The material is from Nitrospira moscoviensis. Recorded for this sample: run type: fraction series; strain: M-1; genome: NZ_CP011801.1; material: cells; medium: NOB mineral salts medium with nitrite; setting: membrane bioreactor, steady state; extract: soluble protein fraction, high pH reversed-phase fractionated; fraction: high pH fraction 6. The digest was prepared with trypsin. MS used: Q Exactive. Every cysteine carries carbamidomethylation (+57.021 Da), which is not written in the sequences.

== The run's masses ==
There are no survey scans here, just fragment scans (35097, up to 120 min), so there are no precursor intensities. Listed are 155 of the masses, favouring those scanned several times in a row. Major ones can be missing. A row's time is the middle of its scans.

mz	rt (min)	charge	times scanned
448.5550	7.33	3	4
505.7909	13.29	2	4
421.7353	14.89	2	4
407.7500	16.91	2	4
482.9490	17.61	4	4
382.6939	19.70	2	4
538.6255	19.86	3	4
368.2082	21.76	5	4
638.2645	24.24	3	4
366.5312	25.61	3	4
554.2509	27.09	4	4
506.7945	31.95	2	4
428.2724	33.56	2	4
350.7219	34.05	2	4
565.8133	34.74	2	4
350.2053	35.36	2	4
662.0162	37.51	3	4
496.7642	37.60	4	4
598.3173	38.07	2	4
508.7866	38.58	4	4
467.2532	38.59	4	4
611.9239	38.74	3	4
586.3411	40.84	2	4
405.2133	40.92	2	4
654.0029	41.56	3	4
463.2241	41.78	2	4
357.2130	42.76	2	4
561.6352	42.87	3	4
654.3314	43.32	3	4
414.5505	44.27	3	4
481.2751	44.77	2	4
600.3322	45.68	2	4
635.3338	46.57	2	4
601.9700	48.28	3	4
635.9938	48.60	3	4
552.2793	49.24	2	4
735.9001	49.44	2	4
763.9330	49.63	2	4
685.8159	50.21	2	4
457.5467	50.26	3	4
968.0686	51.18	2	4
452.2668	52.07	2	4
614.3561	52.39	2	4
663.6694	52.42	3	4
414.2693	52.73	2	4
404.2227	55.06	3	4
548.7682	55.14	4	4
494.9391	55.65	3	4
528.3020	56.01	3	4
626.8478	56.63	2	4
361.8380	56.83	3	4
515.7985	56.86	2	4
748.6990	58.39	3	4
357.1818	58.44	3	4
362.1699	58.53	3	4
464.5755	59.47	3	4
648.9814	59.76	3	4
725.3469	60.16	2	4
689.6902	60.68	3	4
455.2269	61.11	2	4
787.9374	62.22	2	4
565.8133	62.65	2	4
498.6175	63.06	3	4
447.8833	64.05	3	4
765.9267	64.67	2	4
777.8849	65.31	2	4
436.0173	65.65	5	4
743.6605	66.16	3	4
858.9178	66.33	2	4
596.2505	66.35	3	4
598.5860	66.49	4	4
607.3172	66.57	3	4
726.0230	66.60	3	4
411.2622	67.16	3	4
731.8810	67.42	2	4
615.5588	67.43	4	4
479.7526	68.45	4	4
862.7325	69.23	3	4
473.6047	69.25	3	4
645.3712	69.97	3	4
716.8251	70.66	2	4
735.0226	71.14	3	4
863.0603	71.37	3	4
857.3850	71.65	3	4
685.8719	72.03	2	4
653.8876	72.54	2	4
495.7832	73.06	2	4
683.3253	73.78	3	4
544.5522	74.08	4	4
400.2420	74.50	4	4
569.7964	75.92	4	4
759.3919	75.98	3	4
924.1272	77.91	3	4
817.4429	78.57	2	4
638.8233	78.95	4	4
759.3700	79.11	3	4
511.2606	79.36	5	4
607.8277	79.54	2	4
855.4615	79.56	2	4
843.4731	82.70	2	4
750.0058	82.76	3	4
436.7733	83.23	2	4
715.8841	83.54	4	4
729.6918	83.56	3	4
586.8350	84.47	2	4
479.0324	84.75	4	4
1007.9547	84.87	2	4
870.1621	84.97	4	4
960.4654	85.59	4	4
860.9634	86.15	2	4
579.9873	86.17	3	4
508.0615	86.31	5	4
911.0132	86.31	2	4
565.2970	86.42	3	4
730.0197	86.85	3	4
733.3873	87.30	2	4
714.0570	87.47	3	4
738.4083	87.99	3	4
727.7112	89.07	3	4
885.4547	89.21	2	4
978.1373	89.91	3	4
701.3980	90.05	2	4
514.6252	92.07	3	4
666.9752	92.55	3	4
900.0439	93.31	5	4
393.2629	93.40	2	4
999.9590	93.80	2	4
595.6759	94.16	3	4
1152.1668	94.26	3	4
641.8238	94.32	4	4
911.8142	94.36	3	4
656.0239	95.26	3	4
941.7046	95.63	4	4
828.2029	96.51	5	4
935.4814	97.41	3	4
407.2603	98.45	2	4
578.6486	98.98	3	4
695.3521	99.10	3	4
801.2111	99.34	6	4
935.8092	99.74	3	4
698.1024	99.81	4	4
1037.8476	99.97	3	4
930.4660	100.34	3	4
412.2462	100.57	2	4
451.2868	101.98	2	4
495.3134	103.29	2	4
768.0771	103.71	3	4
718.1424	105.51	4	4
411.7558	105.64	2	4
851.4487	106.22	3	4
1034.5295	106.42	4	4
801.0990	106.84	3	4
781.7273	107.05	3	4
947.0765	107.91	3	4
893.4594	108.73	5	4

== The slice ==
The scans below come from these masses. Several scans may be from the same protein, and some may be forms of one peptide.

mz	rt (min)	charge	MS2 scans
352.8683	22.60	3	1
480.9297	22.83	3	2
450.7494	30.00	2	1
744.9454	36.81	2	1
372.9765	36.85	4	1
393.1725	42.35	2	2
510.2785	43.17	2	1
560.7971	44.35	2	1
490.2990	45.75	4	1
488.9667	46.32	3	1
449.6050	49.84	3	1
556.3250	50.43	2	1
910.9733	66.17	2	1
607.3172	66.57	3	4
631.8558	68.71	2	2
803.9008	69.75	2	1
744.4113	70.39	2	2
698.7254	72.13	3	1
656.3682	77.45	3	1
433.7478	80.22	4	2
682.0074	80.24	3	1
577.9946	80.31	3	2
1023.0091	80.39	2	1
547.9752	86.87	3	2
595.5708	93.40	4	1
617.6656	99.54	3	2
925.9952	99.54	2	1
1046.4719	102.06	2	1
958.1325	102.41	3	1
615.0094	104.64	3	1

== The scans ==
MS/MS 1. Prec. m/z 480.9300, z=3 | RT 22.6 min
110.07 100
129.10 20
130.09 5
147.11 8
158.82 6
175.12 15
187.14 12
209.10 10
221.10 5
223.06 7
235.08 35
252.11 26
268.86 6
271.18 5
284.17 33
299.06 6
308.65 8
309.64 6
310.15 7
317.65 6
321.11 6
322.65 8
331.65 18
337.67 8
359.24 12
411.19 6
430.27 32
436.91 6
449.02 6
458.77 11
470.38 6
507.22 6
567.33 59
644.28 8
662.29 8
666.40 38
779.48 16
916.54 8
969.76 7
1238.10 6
Peptide: NHTATHLVHAALR
Confidence: 99%
Protein: Alanine--tRNA ligase (alaS, A0A0K2GD80)
Ions assigned: imm. H (110.07); y1 (175.12); int(HA) (209.10); b2-NH3 (235.08); b2 (252.11); y2-NH3 (271.18); y5^2 (284.17); b6-H2O^2 (322.65); b6^2 (331.65); y3 (359.24); int(HTAT) (411.19); y4 (430.27); y8^2 (458.77); b5-H2O (507.22); y5 (567.33); b6-H2O (644.28); b6 (662.29); y6 (666.40); y7 (779.48); y8 (916.54)

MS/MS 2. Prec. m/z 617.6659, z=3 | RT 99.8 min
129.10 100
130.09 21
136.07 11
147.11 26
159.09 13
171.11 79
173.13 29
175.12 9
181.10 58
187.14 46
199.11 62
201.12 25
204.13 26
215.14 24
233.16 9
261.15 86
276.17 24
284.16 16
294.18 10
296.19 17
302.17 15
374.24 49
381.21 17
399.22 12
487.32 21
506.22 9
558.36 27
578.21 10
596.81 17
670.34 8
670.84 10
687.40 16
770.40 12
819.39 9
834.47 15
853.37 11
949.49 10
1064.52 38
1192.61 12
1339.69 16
Peptide: PTISIFKDDFEALLGGK
Confidence: 99%
Protein: phenylalanine--tRNA ligase (pheT, A0A0K2G731)
Ions assigned: y1-H2O (129.10); y1-NH3 (130.09); y1 (147.11); a2 (171.11); int(IS-CO) (173.13); b2-H2O (181.10); int(TI-CO) (187.14); b2 (199.11); int(IS) (201.12); y2 (204.13); int(TI) (215.14); y3 (261.15); int(FK) (276.17); int(TIS-H2O) (284.16); b3-H2O (294.18); int(TIS) (302.17); y4 (374.24); b4-H2O (381.21); b4 (399.22); y5 (487.32); int(FKDD) (506.22); y6 (558.36); y11^2 (596.81); y12^2 (670.34); y12^2 iso1 (670.84); y7 (687.40); y14^2 (770.40); y8 (834.47); y9 (949.49); y10 (1064.52); y11 (1192.61); y12 (1339.69)

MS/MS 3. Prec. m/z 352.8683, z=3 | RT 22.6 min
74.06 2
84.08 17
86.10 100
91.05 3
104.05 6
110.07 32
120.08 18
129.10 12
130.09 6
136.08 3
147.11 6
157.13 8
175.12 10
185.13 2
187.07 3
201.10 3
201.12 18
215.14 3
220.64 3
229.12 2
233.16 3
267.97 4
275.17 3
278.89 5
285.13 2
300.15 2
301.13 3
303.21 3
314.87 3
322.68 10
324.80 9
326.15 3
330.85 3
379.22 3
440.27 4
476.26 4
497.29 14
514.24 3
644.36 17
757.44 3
Peptide: LADIFGHKR
Confidence: 99%
Protein: phenylalanine--tRNA ligase (pheT, A0A0K2G731)
Ions assigned: imm. K-NH3 (84.08); imm. L/I (86.10); imm. H (110.07); imm. F (120.08); a2 (157.13); y1 (175.12); b2 (185.13); int(AD) (187.07); int(DI-CO) (201.12); y3^2 (220.64); int(DI) (229.12); b3 (300.15); y2 (303.21); y5^2 (322.68); y6^2 (379.22); y3 (440.27); y4 (497.29); y5 (644.36); y6 (757.44)

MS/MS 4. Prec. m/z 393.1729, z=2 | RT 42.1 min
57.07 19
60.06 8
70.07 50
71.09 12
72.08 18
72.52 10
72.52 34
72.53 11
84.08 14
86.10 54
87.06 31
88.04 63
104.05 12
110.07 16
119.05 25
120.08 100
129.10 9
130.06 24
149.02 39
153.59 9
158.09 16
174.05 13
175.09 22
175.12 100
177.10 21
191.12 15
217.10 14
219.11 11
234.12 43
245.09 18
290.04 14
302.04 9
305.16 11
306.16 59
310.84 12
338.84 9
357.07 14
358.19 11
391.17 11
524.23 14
Peptide: unknown

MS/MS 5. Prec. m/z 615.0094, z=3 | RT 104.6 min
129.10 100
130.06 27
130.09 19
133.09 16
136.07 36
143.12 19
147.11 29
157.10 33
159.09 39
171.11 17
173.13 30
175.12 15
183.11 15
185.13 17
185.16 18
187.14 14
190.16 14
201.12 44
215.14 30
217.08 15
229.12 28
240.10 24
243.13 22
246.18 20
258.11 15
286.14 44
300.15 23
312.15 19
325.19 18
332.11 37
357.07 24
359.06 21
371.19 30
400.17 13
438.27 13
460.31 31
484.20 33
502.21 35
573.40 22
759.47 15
Peptide: GVVSIEQLEEWLTLVK
Confidence: 90%
Protein: phenylalanine--tRNA ligase (pheT, A0A0K2G731)
Ions assigned: a2 (129.10); y1-NH3 (130.09); y1 (147.11); b2 (157.10); imm. W (159.09); y2 (246.18); b4-H2O (325.19); int(IEQ) (371.19); b5-H2O (438.27); y4 (460.31); y5 (573.40); y6 (759.47)

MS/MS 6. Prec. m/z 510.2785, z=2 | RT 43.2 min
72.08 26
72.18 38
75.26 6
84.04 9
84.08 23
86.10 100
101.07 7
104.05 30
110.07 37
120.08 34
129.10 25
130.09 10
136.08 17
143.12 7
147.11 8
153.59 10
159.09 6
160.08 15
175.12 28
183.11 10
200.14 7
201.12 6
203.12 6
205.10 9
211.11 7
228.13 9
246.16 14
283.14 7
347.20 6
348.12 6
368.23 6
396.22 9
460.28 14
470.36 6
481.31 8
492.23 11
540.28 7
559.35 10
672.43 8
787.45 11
Peptide: MTDLVLATR
Confidence: 99%
Protein: dITP/XTP pyrophosphatase (NITMOv2_2362, A0A0K2GDU1)
Ions assigned: imm. V (72.08); imm. L/I (86.10); imm. M (104.05); y1 (175.12); a2 (205.10); y3 (347.20); b3 (348.12); y4 (460.28); y5 (559.35)

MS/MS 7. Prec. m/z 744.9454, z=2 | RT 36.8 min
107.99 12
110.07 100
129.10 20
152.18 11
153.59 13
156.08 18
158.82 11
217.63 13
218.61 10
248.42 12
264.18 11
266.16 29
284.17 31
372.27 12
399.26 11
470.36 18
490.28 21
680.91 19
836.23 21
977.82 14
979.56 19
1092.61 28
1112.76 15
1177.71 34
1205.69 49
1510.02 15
Peptide: ETIRPAPTLILHK
Confidence: 60%
Protein: Alanine--tRNA ligase (alaS, A0A0K2GD80), if the peptide is right
Ions assigned: imm. H (110.07); y1-H2O (129.10); y2-H2O (266.16); y2 (284.17); b9^2 (490.28); b9 (979.56)

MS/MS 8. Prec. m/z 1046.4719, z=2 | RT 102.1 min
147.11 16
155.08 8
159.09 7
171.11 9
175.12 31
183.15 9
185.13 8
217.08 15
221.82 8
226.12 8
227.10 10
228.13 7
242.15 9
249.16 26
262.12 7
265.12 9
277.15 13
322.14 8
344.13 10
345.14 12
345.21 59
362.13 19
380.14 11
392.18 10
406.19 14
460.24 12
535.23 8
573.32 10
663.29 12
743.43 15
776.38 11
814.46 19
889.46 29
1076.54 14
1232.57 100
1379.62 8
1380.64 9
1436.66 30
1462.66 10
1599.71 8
Peptide: LYDTYGFPMDLIQEACR
Confidence: 99%
Protein: Alanine--tRNA ligase (alaS, A0A0K2GD80)
Ions assigned: y1 (175.12); int(DT) (217.08); int(IQ) (242.15); a2 (249.16); int(TY) (265.12); b2 (277.15); int(TYG) (322.14); int(PMD) (344.13); int(YDT-H2O) (362.13); int(YDT) (380.14); b3 (392.18); y3 (406.19); y4 (535.23); y5 (663.29); y6 (776.38); y7 (889.46); y10 (1232.57); y12 (1436.66); y13 (1599.71)

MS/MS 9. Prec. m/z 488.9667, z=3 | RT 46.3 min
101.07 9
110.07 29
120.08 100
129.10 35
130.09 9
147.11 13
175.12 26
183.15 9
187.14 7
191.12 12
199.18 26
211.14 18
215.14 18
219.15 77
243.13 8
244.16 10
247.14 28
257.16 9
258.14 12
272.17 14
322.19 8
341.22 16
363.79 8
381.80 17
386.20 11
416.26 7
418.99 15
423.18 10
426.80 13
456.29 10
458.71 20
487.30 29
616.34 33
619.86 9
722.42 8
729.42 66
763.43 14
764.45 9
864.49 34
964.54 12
Peptide: ILNVRPAIAIEQK
Confidence: 90%
Protein: UvrABC system protein A (uvrA, A0A0K2GG96)
Ions assigned: imm. Q (101.07); y1-H2O (129.10); y1-NH3 (130.09); y1 (147.11); a2 (199.18); y2-H2O (257.16); y2-NH3 (258.14); b3 (341.22); y3-H2O (386.20); y11^2 (619.86)
Likely interfering peptide: FVLEAAAVR/2 at m/z 488.28, with y1 (175.12); b2 (247.14); y4 (416.26); y5 (487.30); y6 (616.34); y7 (729.42)

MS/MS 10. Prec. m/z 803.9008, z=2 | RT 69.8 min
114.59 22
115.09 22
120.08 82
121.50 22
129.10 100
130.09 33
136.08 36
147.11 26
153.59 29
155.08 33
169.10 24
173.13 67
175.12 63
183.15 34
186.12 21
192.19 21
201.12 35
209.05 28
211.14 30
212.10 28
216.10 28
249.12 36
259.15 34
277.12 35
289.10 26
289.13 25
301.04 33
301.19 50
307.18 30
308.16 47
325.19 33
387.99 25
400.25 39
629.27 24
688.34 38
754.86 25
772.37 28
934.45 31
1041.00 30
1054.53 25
Peptide: NPLQGYCQFVVGPK
Confidence: 90%
Protein: Peptide methionine sulfoxide reductase MsrA (msrA, A0A0K2G787)
Ions assigned: imm. F (120.08); y1-H2O (129.10); y1-NH3 (130.09); imm. Y (136.08); y1 (147.11); b2 (212.10); y3 (301.19); b3-H2O (307.18); b3-NH3 (308.16); b3 (325.19); y4 (400.25)

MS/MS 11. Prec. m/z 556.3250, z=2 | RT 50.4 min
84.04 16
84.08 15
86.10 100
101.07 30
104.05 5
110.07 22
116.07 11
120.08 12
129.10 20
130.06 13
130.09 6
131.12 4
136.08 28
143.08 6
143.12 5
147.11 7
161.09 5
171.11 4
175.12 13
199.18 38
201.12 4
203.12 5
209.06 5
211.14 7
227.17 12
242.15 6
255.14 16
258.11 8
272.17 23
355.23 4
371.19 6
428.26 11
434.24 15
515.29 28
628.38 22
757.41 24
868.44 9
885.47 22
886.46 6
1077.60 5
Peptide: LLQELSGVPR
Confidence: 99%
Protein: dITP/XTP pyrophosphatase (NITMOv2_2362, A0A0K2GDU1)
Ions assigned: imm. E-H2O (84.04); imm. L/I (86.10); imm. Q (101.07); y1 (175.12); a2 (199.18); int(LS) (201.12); b2 (227.17); int(LQ) (242.15); y2-NH3 (255.14); int(QE) (258.11); y2 (272.17); b3 (355.23); int(LQE) (371.19); y4 (428.26); y8-H2O^2 (434.24); y5 (515.29); y6 (628.38); y7 (757.41); y8-NH3 (868.44); y8 (885.47)

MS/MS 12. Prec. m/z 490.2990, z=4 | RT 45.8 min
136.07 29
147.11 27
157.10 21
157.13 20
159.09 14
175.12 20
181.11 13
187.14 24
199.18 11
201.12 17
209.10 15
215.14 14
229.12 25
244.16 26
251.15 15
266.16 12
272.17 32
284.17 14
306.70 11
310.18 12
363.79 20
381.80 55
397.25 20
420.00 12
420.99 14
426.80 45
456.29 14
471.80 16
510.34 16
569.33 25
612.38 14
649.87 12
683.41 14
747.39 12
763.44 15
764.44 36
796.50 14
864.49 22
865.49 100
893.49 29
Peptide: VEIKETIRPAPTLILHK
Confidence: 90%
Protein: Alanine--tRNA ligase (alaS, A0A0K2GD80)
Ions assigned: y1 (147.11); a2 (201.12); b2 (229.12); y2-H2O (266.16); y2 (284.17); y3 (397.25); y4 (510.34); b10^2 (569.33)

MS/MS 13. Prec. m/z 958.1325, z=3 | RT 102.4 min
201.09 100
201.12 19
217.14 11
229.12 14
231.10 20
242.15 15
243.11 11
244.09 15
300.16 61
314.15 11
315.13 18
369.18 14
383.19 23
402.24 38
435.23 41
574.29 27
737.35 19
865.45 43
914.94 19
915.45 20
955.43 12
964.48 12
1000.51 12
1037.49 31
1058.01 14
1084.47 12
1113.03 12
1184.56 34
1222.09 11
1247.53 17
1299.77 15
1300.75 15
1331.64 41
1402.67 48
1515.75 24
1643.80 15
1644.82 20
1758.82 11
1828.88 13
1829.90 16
Peptide: AEVMSLQDAVANGALAFFGDKYGDQVR
Confidence: 99%
Protein: Alanine--tRNA ligase (alaS, A0A0K2GD80)
Ions assigned: b2 (201.09); int(SL) (201.12); int(EV) (229.12); int(LQ) (242.15); int(ANG) (243.11); int(QD) (244.09); b3 (300.16); int(QDA) (315.13); y6^2 (369.18); y3 (402.24); y5 (574.29); y6 (737.35); y7 (865.45); y17^2 (914.94); y18^2 (964.48); y9 (1037.49); y21-NH3^2 (1113.03); y10 (1184.56); y11 (1331.64); y12 (1402.67); y13 (1515.75); y15 (1643.80); y15 iso1 (1644.82); y17 (1828.88)

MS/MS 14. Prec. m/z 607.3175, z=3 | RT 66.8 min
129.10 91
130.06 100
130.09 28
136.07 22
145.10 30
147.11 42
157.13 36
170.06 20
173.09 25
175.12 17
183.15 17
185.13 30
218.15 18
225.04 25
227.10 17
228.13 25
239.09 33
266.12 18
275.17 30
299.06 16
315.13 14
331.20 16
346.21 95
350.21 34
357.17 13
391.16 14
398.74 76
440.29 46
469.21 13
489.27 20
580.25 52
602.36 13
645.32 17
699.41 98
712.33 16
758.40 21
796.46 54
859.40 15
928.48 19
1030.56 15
Peptide: DAQHQPLSFPPIINSR
Confidence: 99%
Protein: phenylalanine--tRNA ligase (pheT, A0A0K2G731)
Ions assigned: y1 (175.12); b3 (315.13); y6^2 (350.21); y7^2 (398.74); y4 (489.27); b5 (580.25); y5 (602.36); y6 (699.41); y7 (796.46); b8-H2O (859.40); y9 (1030.56)

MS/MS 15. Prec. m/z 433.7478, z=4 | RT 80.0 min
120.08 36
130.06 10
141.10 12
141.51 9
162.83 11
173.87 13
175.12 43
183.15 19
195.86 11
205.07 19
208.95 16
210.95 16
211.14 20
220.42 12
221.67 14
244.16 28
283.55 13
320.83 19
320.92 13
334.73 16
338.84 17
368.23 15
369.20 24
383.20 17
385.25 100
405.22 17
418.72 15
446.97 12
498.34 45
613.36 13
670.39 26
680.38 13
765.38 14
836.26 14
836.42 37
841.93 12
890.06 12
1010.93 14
Peptide: HKGEELAALLGDLPIR
Confidence: 90%
Protein: dITP/XTP pyrophosphatase (NITMOv2_2362, A0A0K2GDU1)
Ions assigned: y1 (175.12); int(LP-CO) (183.15); int(LP) (211.14); y3-NH3 (368.23); b7^2 (383.20); y3 (385.25); b8^2 (418.72); y4 (498.34); y5 (613.36); y6 (670.39); b7 (765.38); b8 (836.42)

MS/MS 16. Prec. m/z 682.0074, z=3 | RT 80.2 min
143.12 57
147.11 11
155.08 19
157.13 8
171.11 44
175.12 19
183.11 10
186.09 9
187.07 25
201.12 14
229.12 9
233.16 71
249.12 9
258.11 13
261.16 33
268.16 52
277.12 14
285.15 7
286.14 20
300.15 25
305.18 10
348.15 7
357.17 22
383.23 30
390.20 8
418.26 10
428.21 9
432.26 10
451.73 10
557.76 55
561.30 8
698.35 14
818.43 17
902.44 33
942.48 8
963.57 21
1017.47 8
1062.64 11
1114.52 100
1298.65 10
Peptide: LFEAGEVAIPDGFHELGSR
Confidence: 99%
Protein: phenylalanine--tRNA ligase (pheT, A0A0K2G731)
Ions assigned: int(VA-CO) (143.12); int(VA) (171.11); y1 (175.12); int(GE) (187.07); int(EV-CO) (201.12); int(EV) (229.12); a2 (233.16); int(FE-CO) (249.12); int(EAG) (258.11); b2 (261.16); int(FE) (277.12); int(GEV) (286.14); int(EVA) (300.15); int(FEA) (348.15); int(AGEV) (357.17); b3 (390.20); y4 (432.26); y8^2 (451.73); y10^2 (557.76); y5 (561.30); y6 (698.35); y8 (902.44); y9 (1017.47); y10 (1114.52); y12 (1298.65)

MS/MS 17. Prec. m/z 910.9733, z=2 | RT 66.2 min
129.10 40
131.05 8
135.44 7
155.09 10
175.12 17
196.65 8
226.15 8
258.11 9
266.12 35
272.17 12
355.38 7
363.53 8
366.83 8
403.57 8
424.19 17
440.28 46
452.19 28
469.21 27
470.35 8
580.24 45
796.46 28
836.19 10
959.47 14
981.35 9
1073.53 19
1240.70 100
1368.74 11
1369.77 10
Peptide: DAQHQPLSFPPIINSR picked at isotope +1
Confidence: 90%
Protein: phenylalanine--tRNA ligase (pheT, A0A0K2G731)
Ions assigned: y1 (175.12); int(QH) (266.12); a4 (424.19); b4 (452.19); b5 (580.24); y7 (796.46); y11 (1240.70); y12 (1368.74)

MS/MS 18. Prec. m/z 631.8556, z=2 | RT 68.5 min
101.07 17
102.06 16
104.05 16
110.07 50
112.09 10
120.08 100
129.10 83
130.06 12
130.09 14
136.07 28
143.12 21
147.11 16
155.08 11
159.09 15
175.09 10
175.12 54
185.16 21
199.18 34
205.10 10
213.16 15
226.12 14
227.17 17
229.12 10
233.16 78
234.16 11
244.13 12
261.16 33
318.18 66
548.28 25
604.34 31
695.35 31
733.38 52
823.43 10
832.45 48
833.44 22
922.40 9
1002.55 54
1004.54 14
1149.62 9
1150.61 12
Peptide: IFGLVETSLQR
Confidence: 99%
Protein: Alanine--tRNA ligase (alaS, A0A0K2GD80)
Ions assigned: imm. Q (101.07); imm. E (102.06); imm. R-NH3 (112.09); imm. F (120.08); y1 (175.12); int(LV-CO) (185.16); int(FG) (205.10); int(LV) (213.16); int(VE) (229.12); a2 (233.16); a2 iso1 (234.16); b2 (261.16); b3 (318.18); y5 (604.34); y6 (733.38); y7 (832.45); y9 (1002.55); y10 (1149.62)

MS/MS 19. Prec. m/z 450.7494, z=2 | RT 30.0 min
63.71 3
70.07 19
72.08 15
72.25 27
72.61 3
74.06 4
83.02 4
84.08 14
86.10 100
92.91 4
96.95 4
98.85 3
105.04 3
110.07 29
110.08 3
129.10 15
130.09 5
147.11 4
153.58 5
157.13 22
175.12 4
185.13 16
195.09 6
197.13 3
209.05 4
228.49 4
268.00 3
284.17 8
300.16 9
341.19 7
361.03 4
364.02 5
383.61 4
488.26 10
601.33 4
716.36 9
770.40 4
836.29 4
Against scan 3, the neutral mass is about 156.10 Da lighter. The peaks in common include that scan's b2 and b3. Moved by the same mass: scan 3's y2 to 147.11 (y1 here), y3 to 284.17 (y2 here), y4 to 341.19 (y3 here), y5 to 488.26 (y4 here).
Peptide: LADIFGHK
Confidence: 99%
Protein: phenylalanine--tRNA ligase (pheT, A0A0K2G731)
Ions assigned: imm. K-NH3 (84.08); imm. L/I (86.10); imm. H (110.07); y1-H2O (129.10); y1-NH3 (130.09); y1 (147.11); a2 (157.13); b2 (185.13); int(GH) (195.09); y2 (284.17); b3 (300.16); y3 (341.19); y4 (488.26); y6 (716.36)

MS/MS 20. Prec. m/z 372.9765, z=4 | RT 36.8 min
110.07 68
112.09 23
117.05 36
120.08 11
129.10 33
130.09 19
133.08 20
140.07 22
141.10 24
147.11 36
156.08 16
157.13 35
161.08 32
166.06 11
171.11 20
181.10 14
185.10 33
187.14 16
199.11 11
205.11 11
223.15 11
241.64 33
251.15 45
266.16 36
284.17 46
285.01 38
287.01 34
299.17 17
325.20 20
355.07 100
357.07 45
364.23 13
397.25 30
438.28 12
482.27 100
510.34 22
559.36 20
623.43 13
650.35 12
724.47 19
Relative to scan 12, the neutral mass is about 469.29 Da lighter. The peaks in common include scan 12's y1, y2, y3 and y4.
Peptide: ETIRPAPTLILHK
Confidence: 99%
Protein: Alanine--tRNA ligase (alaS, A0A0K2GD80)
Ions assigned: imm. H (110.07); imm. R-NH3 (112.09); y1-H2O (129.10); y1-NH3 (130.09); y1 (147.11); b4-H2O^2 (241.64); y2-H2O (266.16); y2 (284.17); b5^2 (299.17); int(RPA) (325.20); int(ILH) (364.23); y3 (397.25); int(IRPA) (438.28); b4-H2O (482.27); y4 (510.34); y5 (623.43); b6-H2O (650.35); y6 (724.47)

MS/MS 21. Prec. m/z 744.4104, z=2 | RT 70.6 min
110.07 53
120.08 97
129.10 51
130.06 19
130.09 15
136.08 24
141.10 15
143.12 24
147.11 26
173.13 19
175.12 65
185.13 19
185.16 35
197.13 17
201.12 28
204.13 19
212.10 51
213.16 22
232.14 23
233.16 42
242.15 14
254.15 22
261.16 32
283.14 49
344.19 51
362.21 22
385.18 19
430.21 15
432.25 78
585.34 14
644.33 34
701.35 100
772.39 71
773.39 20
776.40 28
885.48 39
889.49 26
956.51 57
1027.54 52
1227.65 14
Peptide: FLTVAALAGPDGTVR
Confidence: 99%
Protein: dITP/XTP pyrophosphatase (NITMOv2_2362, A0A0K2GDU1)
Ions assigned: imm. F (120.08); int(TV-CO) (173.13); y1 (175.12); int(AL) (185.13); int(TV) (201.12); a2 (233.16); int(VAA) (242.15); b2 (261.16); b3-H2O (344.19); b3 (362.21); y4 (432.25); b6-H2O (585.34); y6 (644.33); y7 (701.35); y8 (772.39); y9 (885.48); y10 (956.51); y11 (1027.54); y13 (1227.65)

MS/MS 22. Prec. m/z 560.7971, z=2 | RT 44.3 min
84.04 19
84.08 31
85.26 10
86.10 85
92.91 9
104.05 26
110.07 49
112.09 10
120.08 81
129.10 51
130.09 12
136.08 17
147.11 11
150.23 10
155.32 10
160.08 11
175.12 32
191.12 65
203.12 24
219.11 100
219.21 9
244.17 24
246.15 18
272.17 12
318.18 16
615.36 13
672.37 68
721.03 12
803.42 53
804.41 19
Peptide: AFVMGGNVVAR
Confidence: 99%
Protein: Porin (NITMOv2_4596, A0A0K2GJ45)
Ions assigned: imm. M (104.05); imm. R-NH3 (112.09); imm. F (120.08); y1 (175.12); a2 (191.12); b2 (219.11); y2 (246.15); b3 (318.18); y7 (672.37); y8 (803.42)

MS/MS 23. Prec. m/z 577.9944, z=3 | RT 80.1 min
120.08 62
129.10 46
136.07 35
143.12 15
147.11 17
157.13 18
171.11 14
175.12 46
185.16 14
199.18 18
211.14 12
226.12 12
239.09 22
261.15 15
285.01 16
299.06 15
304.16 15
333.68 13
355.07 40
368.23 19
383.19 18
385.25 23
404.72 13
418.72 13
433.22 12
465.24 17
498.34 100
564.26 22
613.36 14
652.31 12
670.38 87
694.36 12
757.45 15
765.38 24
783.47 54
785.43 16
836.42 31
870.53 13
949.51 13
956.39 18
The same neutral mass as scan 15, at another charge and at about the same time. Recurring here: scan 15's b7^2, b8, b8^2, y1, y3, y4, y5 and y6.
Peptide: HKGEELAALLGDLPIR
Confidence: 98%
Protein: dITP/XTP pyrophosphatase (NITMOv2_2362, A0A0K2GDU1)
Ions assigned: int(LG-CO) (143.12); int(LG) (171.11); y1 (175.12); int(LP) (211.14); y3-NH3 (368.23); b7^2 (383.19); y3 (385.25); b8^2 (418.72); y4 (498.34); y5 (613.36); y6 (670.38); b6 (694.36); b7 (765.38); y7 (783.47); b8 (836.42); b9 (949.51)
Likely interfering peptide: RFEMYNDTVLGFNK/3 at m/z 578.61, with y1 (147.11); y2 (261.15); b3 (433.22); y4 (465.24); b4 (564.26); b7 (956.39)

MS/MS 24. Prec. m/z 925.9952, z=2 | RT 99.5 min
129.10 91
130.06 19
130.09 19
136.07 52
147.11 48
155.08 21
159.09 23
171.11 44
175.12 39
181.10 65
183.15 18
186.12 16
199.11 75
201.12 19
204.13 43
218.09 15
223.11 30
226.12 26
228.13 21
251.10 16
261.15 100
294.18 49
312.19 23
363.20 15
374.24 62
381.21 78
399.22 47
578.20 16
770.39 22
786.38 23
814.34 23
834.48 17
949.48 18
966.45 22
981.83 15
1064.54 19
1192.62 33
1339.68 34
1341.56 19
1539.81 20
Same neutral mass as scan 2, at another charge and at about the same time. The peaks in common include scan 2's y3, y4, y8, y9, y10, y11, y12 and y14^2.
Peptide: PTISIFKDDFEALLGGK
Confidence: 99%
Protein: phenylalanine--tRNA ligase (pheT, A0A0K2G731)
Ions assigned: y1-H2O (129.10); y1-NH3 (130.09); y1 (147.11); a2 (171.11); b2-H2O (181.10); y2-H2O (186.12); b2 (199.11); int(IS) (201.12); y2 (204.13); int(LGG) (228.13); y3 (261.15); b3-H2O (294.18); b3 (312.19); y4 (374.24); b4-H2O (381.21); b4 (399.22); y14^2 (770.39); y8 (834.48); y9 (949.48); y10 (1064.54); y11 (1192.62); y12 (1339.68); y14 (1539.81)

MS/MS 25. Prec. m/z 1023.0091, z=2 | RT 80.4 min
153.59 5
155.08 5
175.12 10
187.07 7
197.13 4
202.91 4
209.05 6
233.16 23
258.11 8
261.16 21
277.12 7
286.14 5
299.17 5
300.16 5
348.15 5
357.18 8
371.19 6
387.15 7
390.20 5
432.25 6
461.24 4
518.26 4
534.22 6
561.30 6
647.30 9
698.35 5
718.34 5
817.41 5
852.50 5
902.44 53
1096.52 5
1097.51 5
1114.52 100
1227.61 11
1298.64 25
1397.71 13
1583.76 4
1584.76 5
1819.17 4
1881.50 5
Peptide: LFEAGEVAIPDGFHELGSR picked at isotope +1
Confidence: 99%
Protein: phenylalanine--tRNA ligase (pheT, A0A0K2G731)
Ions assigned: y1 (175.12); int(GE) (187.07); a2 (233.16); int(EAG) (258.11); b2 (261.16); int(FE) (277.12); int(GEV) (286.14); int(EVA) (300.16); int(FEA) (348.15); int(AGEV) (357.18); int(EAGE) (387.15); b3 (390.20); y4 (432.25); b4 (461.24); b5 (518.26); y5 (561.30); b6 (647.30); y6 (698.35); b8 (817.41); y8 (902.44); y10-H2O (1096.52); y10-H2O iso1 (1097.51); y10 (1114.52); y11 (1227.61); y12 (1298.64); y13 (1397.71); y15 (1583.76); y15 iso1 (1584.76)

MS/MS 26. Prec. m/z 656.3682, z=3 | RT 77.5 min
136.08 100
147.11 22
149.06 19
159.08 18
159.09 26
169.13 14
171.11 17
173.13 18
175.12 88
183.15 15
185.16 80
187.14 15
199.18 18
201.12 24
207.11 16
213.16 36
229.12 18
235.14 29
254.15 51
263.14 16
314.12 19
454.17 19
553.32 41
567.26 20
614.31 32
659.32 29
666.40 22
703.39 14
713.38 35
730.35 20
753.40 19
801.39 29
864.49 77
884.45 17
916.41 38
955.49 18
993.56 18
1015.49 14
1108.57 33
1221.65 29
Peptide: LVGTLYVLDEPTIGLHAR
Confidence: 90%
Protein: UvrABC system protein A (uvrA, A0A0K2GG96)
Ions assigned: imm. Y (136.08); int(GT) (159.08); int(IG) (171.11); y1 (175.12); a2 (185.16); int(LD-CO) (201.12); b2 (213.16); int(LD) (229.12); int(YV-CO) (235.14); int(YV) (263.14); y5 (553.32); y6 (666.40); y8 (864.49); y10 (1108.57); y11 (1221.65)

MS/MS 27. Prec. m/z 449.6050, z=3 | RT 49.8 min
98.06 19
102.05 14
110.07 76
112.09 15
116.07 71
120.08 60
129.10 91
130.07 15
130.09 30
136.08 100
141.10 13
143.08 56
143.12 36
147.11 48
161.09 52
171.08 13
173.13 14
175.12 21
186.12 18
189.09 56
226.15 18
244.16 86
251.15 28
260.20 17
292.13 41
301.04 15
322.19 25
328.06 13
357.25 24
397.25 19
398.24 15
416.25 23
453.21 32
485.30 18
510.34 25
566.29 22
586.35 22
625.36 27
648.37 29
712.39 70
Peptide: KTVSIGIYQLPK
Confidence: 99%
Protein: phenylalanine--tRNA ligase (pheT, A0A0K2G731)
Ions assigned: y1-H2O (129.10); y1-NH3 (130.09); imm. Y (136.08); y1 (147.11); y2-H2O (226.15); y2 (244.16); y3 (357.25); b4-H2O (398.24); b4 (416.25); y4 (485.30); b6 (586.35); y5 (648.37)

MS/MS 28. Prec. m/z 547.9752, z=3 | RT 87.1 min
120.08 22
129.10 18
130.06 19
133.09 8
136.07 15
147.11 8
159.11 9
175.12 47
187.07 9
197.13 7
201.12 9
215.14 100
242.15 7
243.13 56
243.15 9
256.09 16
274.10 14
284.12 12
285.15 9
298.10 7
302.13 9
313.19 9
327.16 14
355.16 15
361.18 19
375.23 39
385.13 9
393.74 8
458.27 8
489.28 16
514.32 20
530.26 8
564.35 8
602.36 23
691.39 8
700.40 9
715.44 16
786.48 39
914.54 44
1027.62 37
Peptide: LEADSVLQAILKGER
Confidence: 99%
Protein: Alanine--tRNA ligase (alaS, A0A0K2GD80)
Ions assigned: y1 (175.12); int(AD) (187.07); a2 (215.14); int(LQ) (242.15); b2 (243.13); int(ADS-H2O) (256.09); int(ADS) (274.10); int(DSV-H2O) (284.12); int(DSV) (302.13); int(LQA) (313.19); y3 (361.18); y7^2 (393.74); y4 (489.28); y9^2 (514.32); y5 (602.36); y13-H2O^2 (691.39); y13^2 (700.40); y6 (715.44); y7 (786.48); y8 (914.54); y9 (1027.62)

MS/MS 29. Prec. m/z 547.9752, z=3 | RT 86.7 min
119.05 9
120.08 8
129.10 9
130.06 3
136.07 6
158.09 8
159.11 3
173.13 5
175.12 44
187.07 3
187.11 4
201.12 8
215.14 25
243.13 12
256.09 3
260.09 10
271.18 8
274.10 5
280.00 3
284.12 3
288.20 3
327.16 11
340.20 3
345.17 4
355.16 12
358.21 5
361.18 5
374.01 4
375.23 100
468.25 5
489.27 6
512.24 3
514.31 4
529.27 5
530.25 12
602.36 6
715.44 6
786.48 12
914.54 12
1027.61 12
The same precursor as scan 28 and at about the same time. Recurring here: that scan's y3, y4, y5, y6, y7, y8, y9 and y9^2.
Peptide: LEADSVLQAILKGER
Confidence: 99%
Protein: Alanine--tRNA ligase (alaS, A0A0K2GD80)
Ions assigned: y1-NH3 (158.09); y1 (175.12); a2 (215.14); b2 (243.13); int(ADS-H2O) (256.09); int(ADS) (274.10); y3 (361.18); y4 (489.27); y9^2 (514.31); y5 (602.36); y6 (715.44); y7 (786.48); y8 (914.54); y9 (1027.61)

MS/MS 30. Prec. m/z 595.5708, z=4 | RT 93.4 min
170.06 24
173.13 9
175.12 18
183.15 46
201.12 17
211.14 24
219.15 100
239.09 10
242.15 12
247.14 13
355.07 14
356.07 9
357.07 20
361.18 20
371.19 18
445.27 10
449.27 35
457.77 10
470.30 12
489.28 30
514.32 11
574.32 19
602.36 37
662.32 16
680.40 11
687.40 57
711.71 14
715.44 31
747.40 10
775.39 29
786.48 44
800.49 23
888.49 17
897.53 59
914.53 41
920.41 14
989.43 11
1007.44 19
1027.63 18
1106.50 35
Relative to scan 28, the neutral mass is about 737.35 Da heavier. Recurring here: that scan's y3, y4, y5, y6, y7, y8, y9 and y9^2.
Peptide: FVGYDRLEADSVLQAILKGER
Confidence: 90%
Protein: Alanine--tRNA ligase (alaS, A0A0K2GD80)
Ions assigned: y1 (175.12); a2 (219.15); int(LQ) (242.15); b2 (247.14); y3 (361.18); y8^2 (457.77); y4 (489.28); y9^2 (514.32); y5 (602.36); y19^3 (711.71); y6 (715.44); y7 (786.48); y8 (914.53); y9 (1027.63)
Likely interfering peptide: ISSMKDLLPILEQVAK/3 at m/z 595.68, with b2 (201.12); y4 (445.27); y5 (574.32); b6 (662.32); y6 (687.40); b7 (775.39); y7 (800.49); y8 (897.53)

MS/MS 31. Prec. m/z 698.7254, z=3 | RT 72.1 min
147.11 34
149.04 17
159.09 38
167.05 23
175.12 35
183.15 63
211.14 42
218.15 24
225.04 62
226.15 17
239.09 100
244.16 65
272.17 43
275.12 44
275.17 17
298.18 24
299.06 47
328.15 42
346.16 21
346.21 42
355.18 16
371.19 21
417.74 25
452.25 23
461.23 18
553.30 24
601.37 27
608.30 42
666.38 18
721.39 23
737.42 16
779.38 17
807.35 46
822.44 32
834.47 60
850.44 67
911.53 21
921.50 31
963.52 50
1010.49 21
Peptide: VGAELHTAALPLSPALTAYAK
Confidence: 90%
Protein: Thiamine-monophosphate kinase (thiL, A0A0K2GG58)
Ions assigned: y1 (147.11); y2 (218.15); int(PLS) (298.18); int(GAEL) (371.19); y8^2 (417.74); y4 (452.25); y5 (553.30); y6 (666.38); y7 (737.42); a9 (822.44); y8 (834.47); b9 (850.44); y9 (921.50); b10 (963.52)

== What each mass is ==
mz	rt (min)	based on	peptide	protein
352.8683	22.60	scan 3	LADIFGHKR	pheT
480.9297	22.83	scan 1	NHTATHLVHAALR	alaS
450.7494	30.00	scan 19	LADIFGHK	pheT
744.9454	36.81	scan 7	ETIRPAPTLILHK (uncertain)	alaS, if the peptide is right
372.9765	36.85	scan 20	ETIRPAPTLILHK	alaS
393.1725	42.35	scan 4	unknown	-
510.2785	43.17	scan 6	MTDLVLATR	dITP/XTP pyrophosphatase (A0A0K2GDU1)
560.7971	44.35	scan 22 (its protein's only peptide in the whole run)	AFVMGGNVVAR	Porin (A0A0K2GJ45) (rests on one peptide)
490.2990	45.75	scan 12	VEIKETIRPAPTLILHK	alaS
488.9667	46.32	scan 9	ILNVRPAIAIEQK	uvrA
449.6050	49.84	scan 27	KTVSIGIYQLPK	pheT
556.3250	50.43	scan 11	LLQELSGVPR	dITP/XTP pyrophosphatase (A0A0K2GDU1)
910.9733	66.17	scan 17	DAQHQPLSFPPIINSR picked at isotope +1	pheT
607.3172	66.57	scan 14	DAQHQPLSFPPIINSR	pheT
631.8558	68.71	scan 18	IFGLVETSLQR	alaS
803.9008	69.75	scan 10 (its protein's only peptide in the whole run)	NPLQGYCQFVVGPK	msrA (rests on one peptide)
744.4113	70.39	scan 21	FLTVAALAGPDGTVR	dITP/XTP pyrophosphatase (A0A0K2GDU1)
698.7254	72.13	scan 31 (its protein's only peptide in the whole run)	VGAELHTAALPLSPALTAYAK	thiL (rests on one peptide)
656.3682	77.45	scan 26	LVGTLYVLDEPTIGLHAR	uvrA
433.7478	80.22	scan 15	HKGEELAALLGDLPIR	dITP/XTP pyrophosphatase (A0A0K2GDU1)
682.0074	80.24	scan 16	LFEAGEVAIPDGFHELGSR	pheT
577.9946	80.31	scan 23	HKGEELAALLGDLPIR	dITP/XTP pyrophosphatase (A0A0K2GDU1)
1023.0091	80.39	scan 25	LFEAGEVAIPDGFHELGSR picked at isotope +1	pheT
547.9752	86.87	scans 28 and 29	LEADSVLQAILKGER	alaS
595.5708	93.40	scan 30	FVGYDRLEADSVLQAILKGER	alaS
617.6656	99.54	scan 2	PTISIFKDDFEALLGGK	pheT
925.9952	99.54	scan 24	PTISIFKDDFEALLGGK	pheT
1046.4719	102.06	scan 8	LYDTYGFPMDLIQEACR	alaS
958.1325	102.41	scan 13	AEVMSLQDAVANGALAFFGDKYGDQVR	alaS
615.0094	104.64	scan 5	GVVSIEQLEEWLTLVK	pheT

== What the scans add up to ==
- Scans 1, 8, 12, 13, 18, 20, 28, 29 and 30: 8 peptides of Alanine--tRNA ligase (alaS, A0A0K2GD80). These scans cover residues 393-409, 458-478, 519-535, 564-576, 629-655 and 867-877 of its 877 residues. Scan 7 may belong here too.
- Scans 2, 3, 5, 14, 16, 17, 19, 24, 25 and 27: 7 peptides of phenylalanine--tRNA ligase (pheT, A0A0K2G731). These scans cover residues 2-18, 21-36, 133-153, 209-224 and 459-477 of its 571 residues.
- Scans 6, 11, 15, 21 and 23: 4 peptides of dITP/XTP pyrophosphatase (NITMOv2_2362, A0A0K2GDU1). These scans cover residues 1-9, 12-27, 103-112 and 119-133 of its 196 residues.
- Scans 9 and 26: 2 peptides of UvrABC system protein A (uvrA, A0A0K2GG96). These scans cover residues 86-98 and 502-519 of its 963 residues.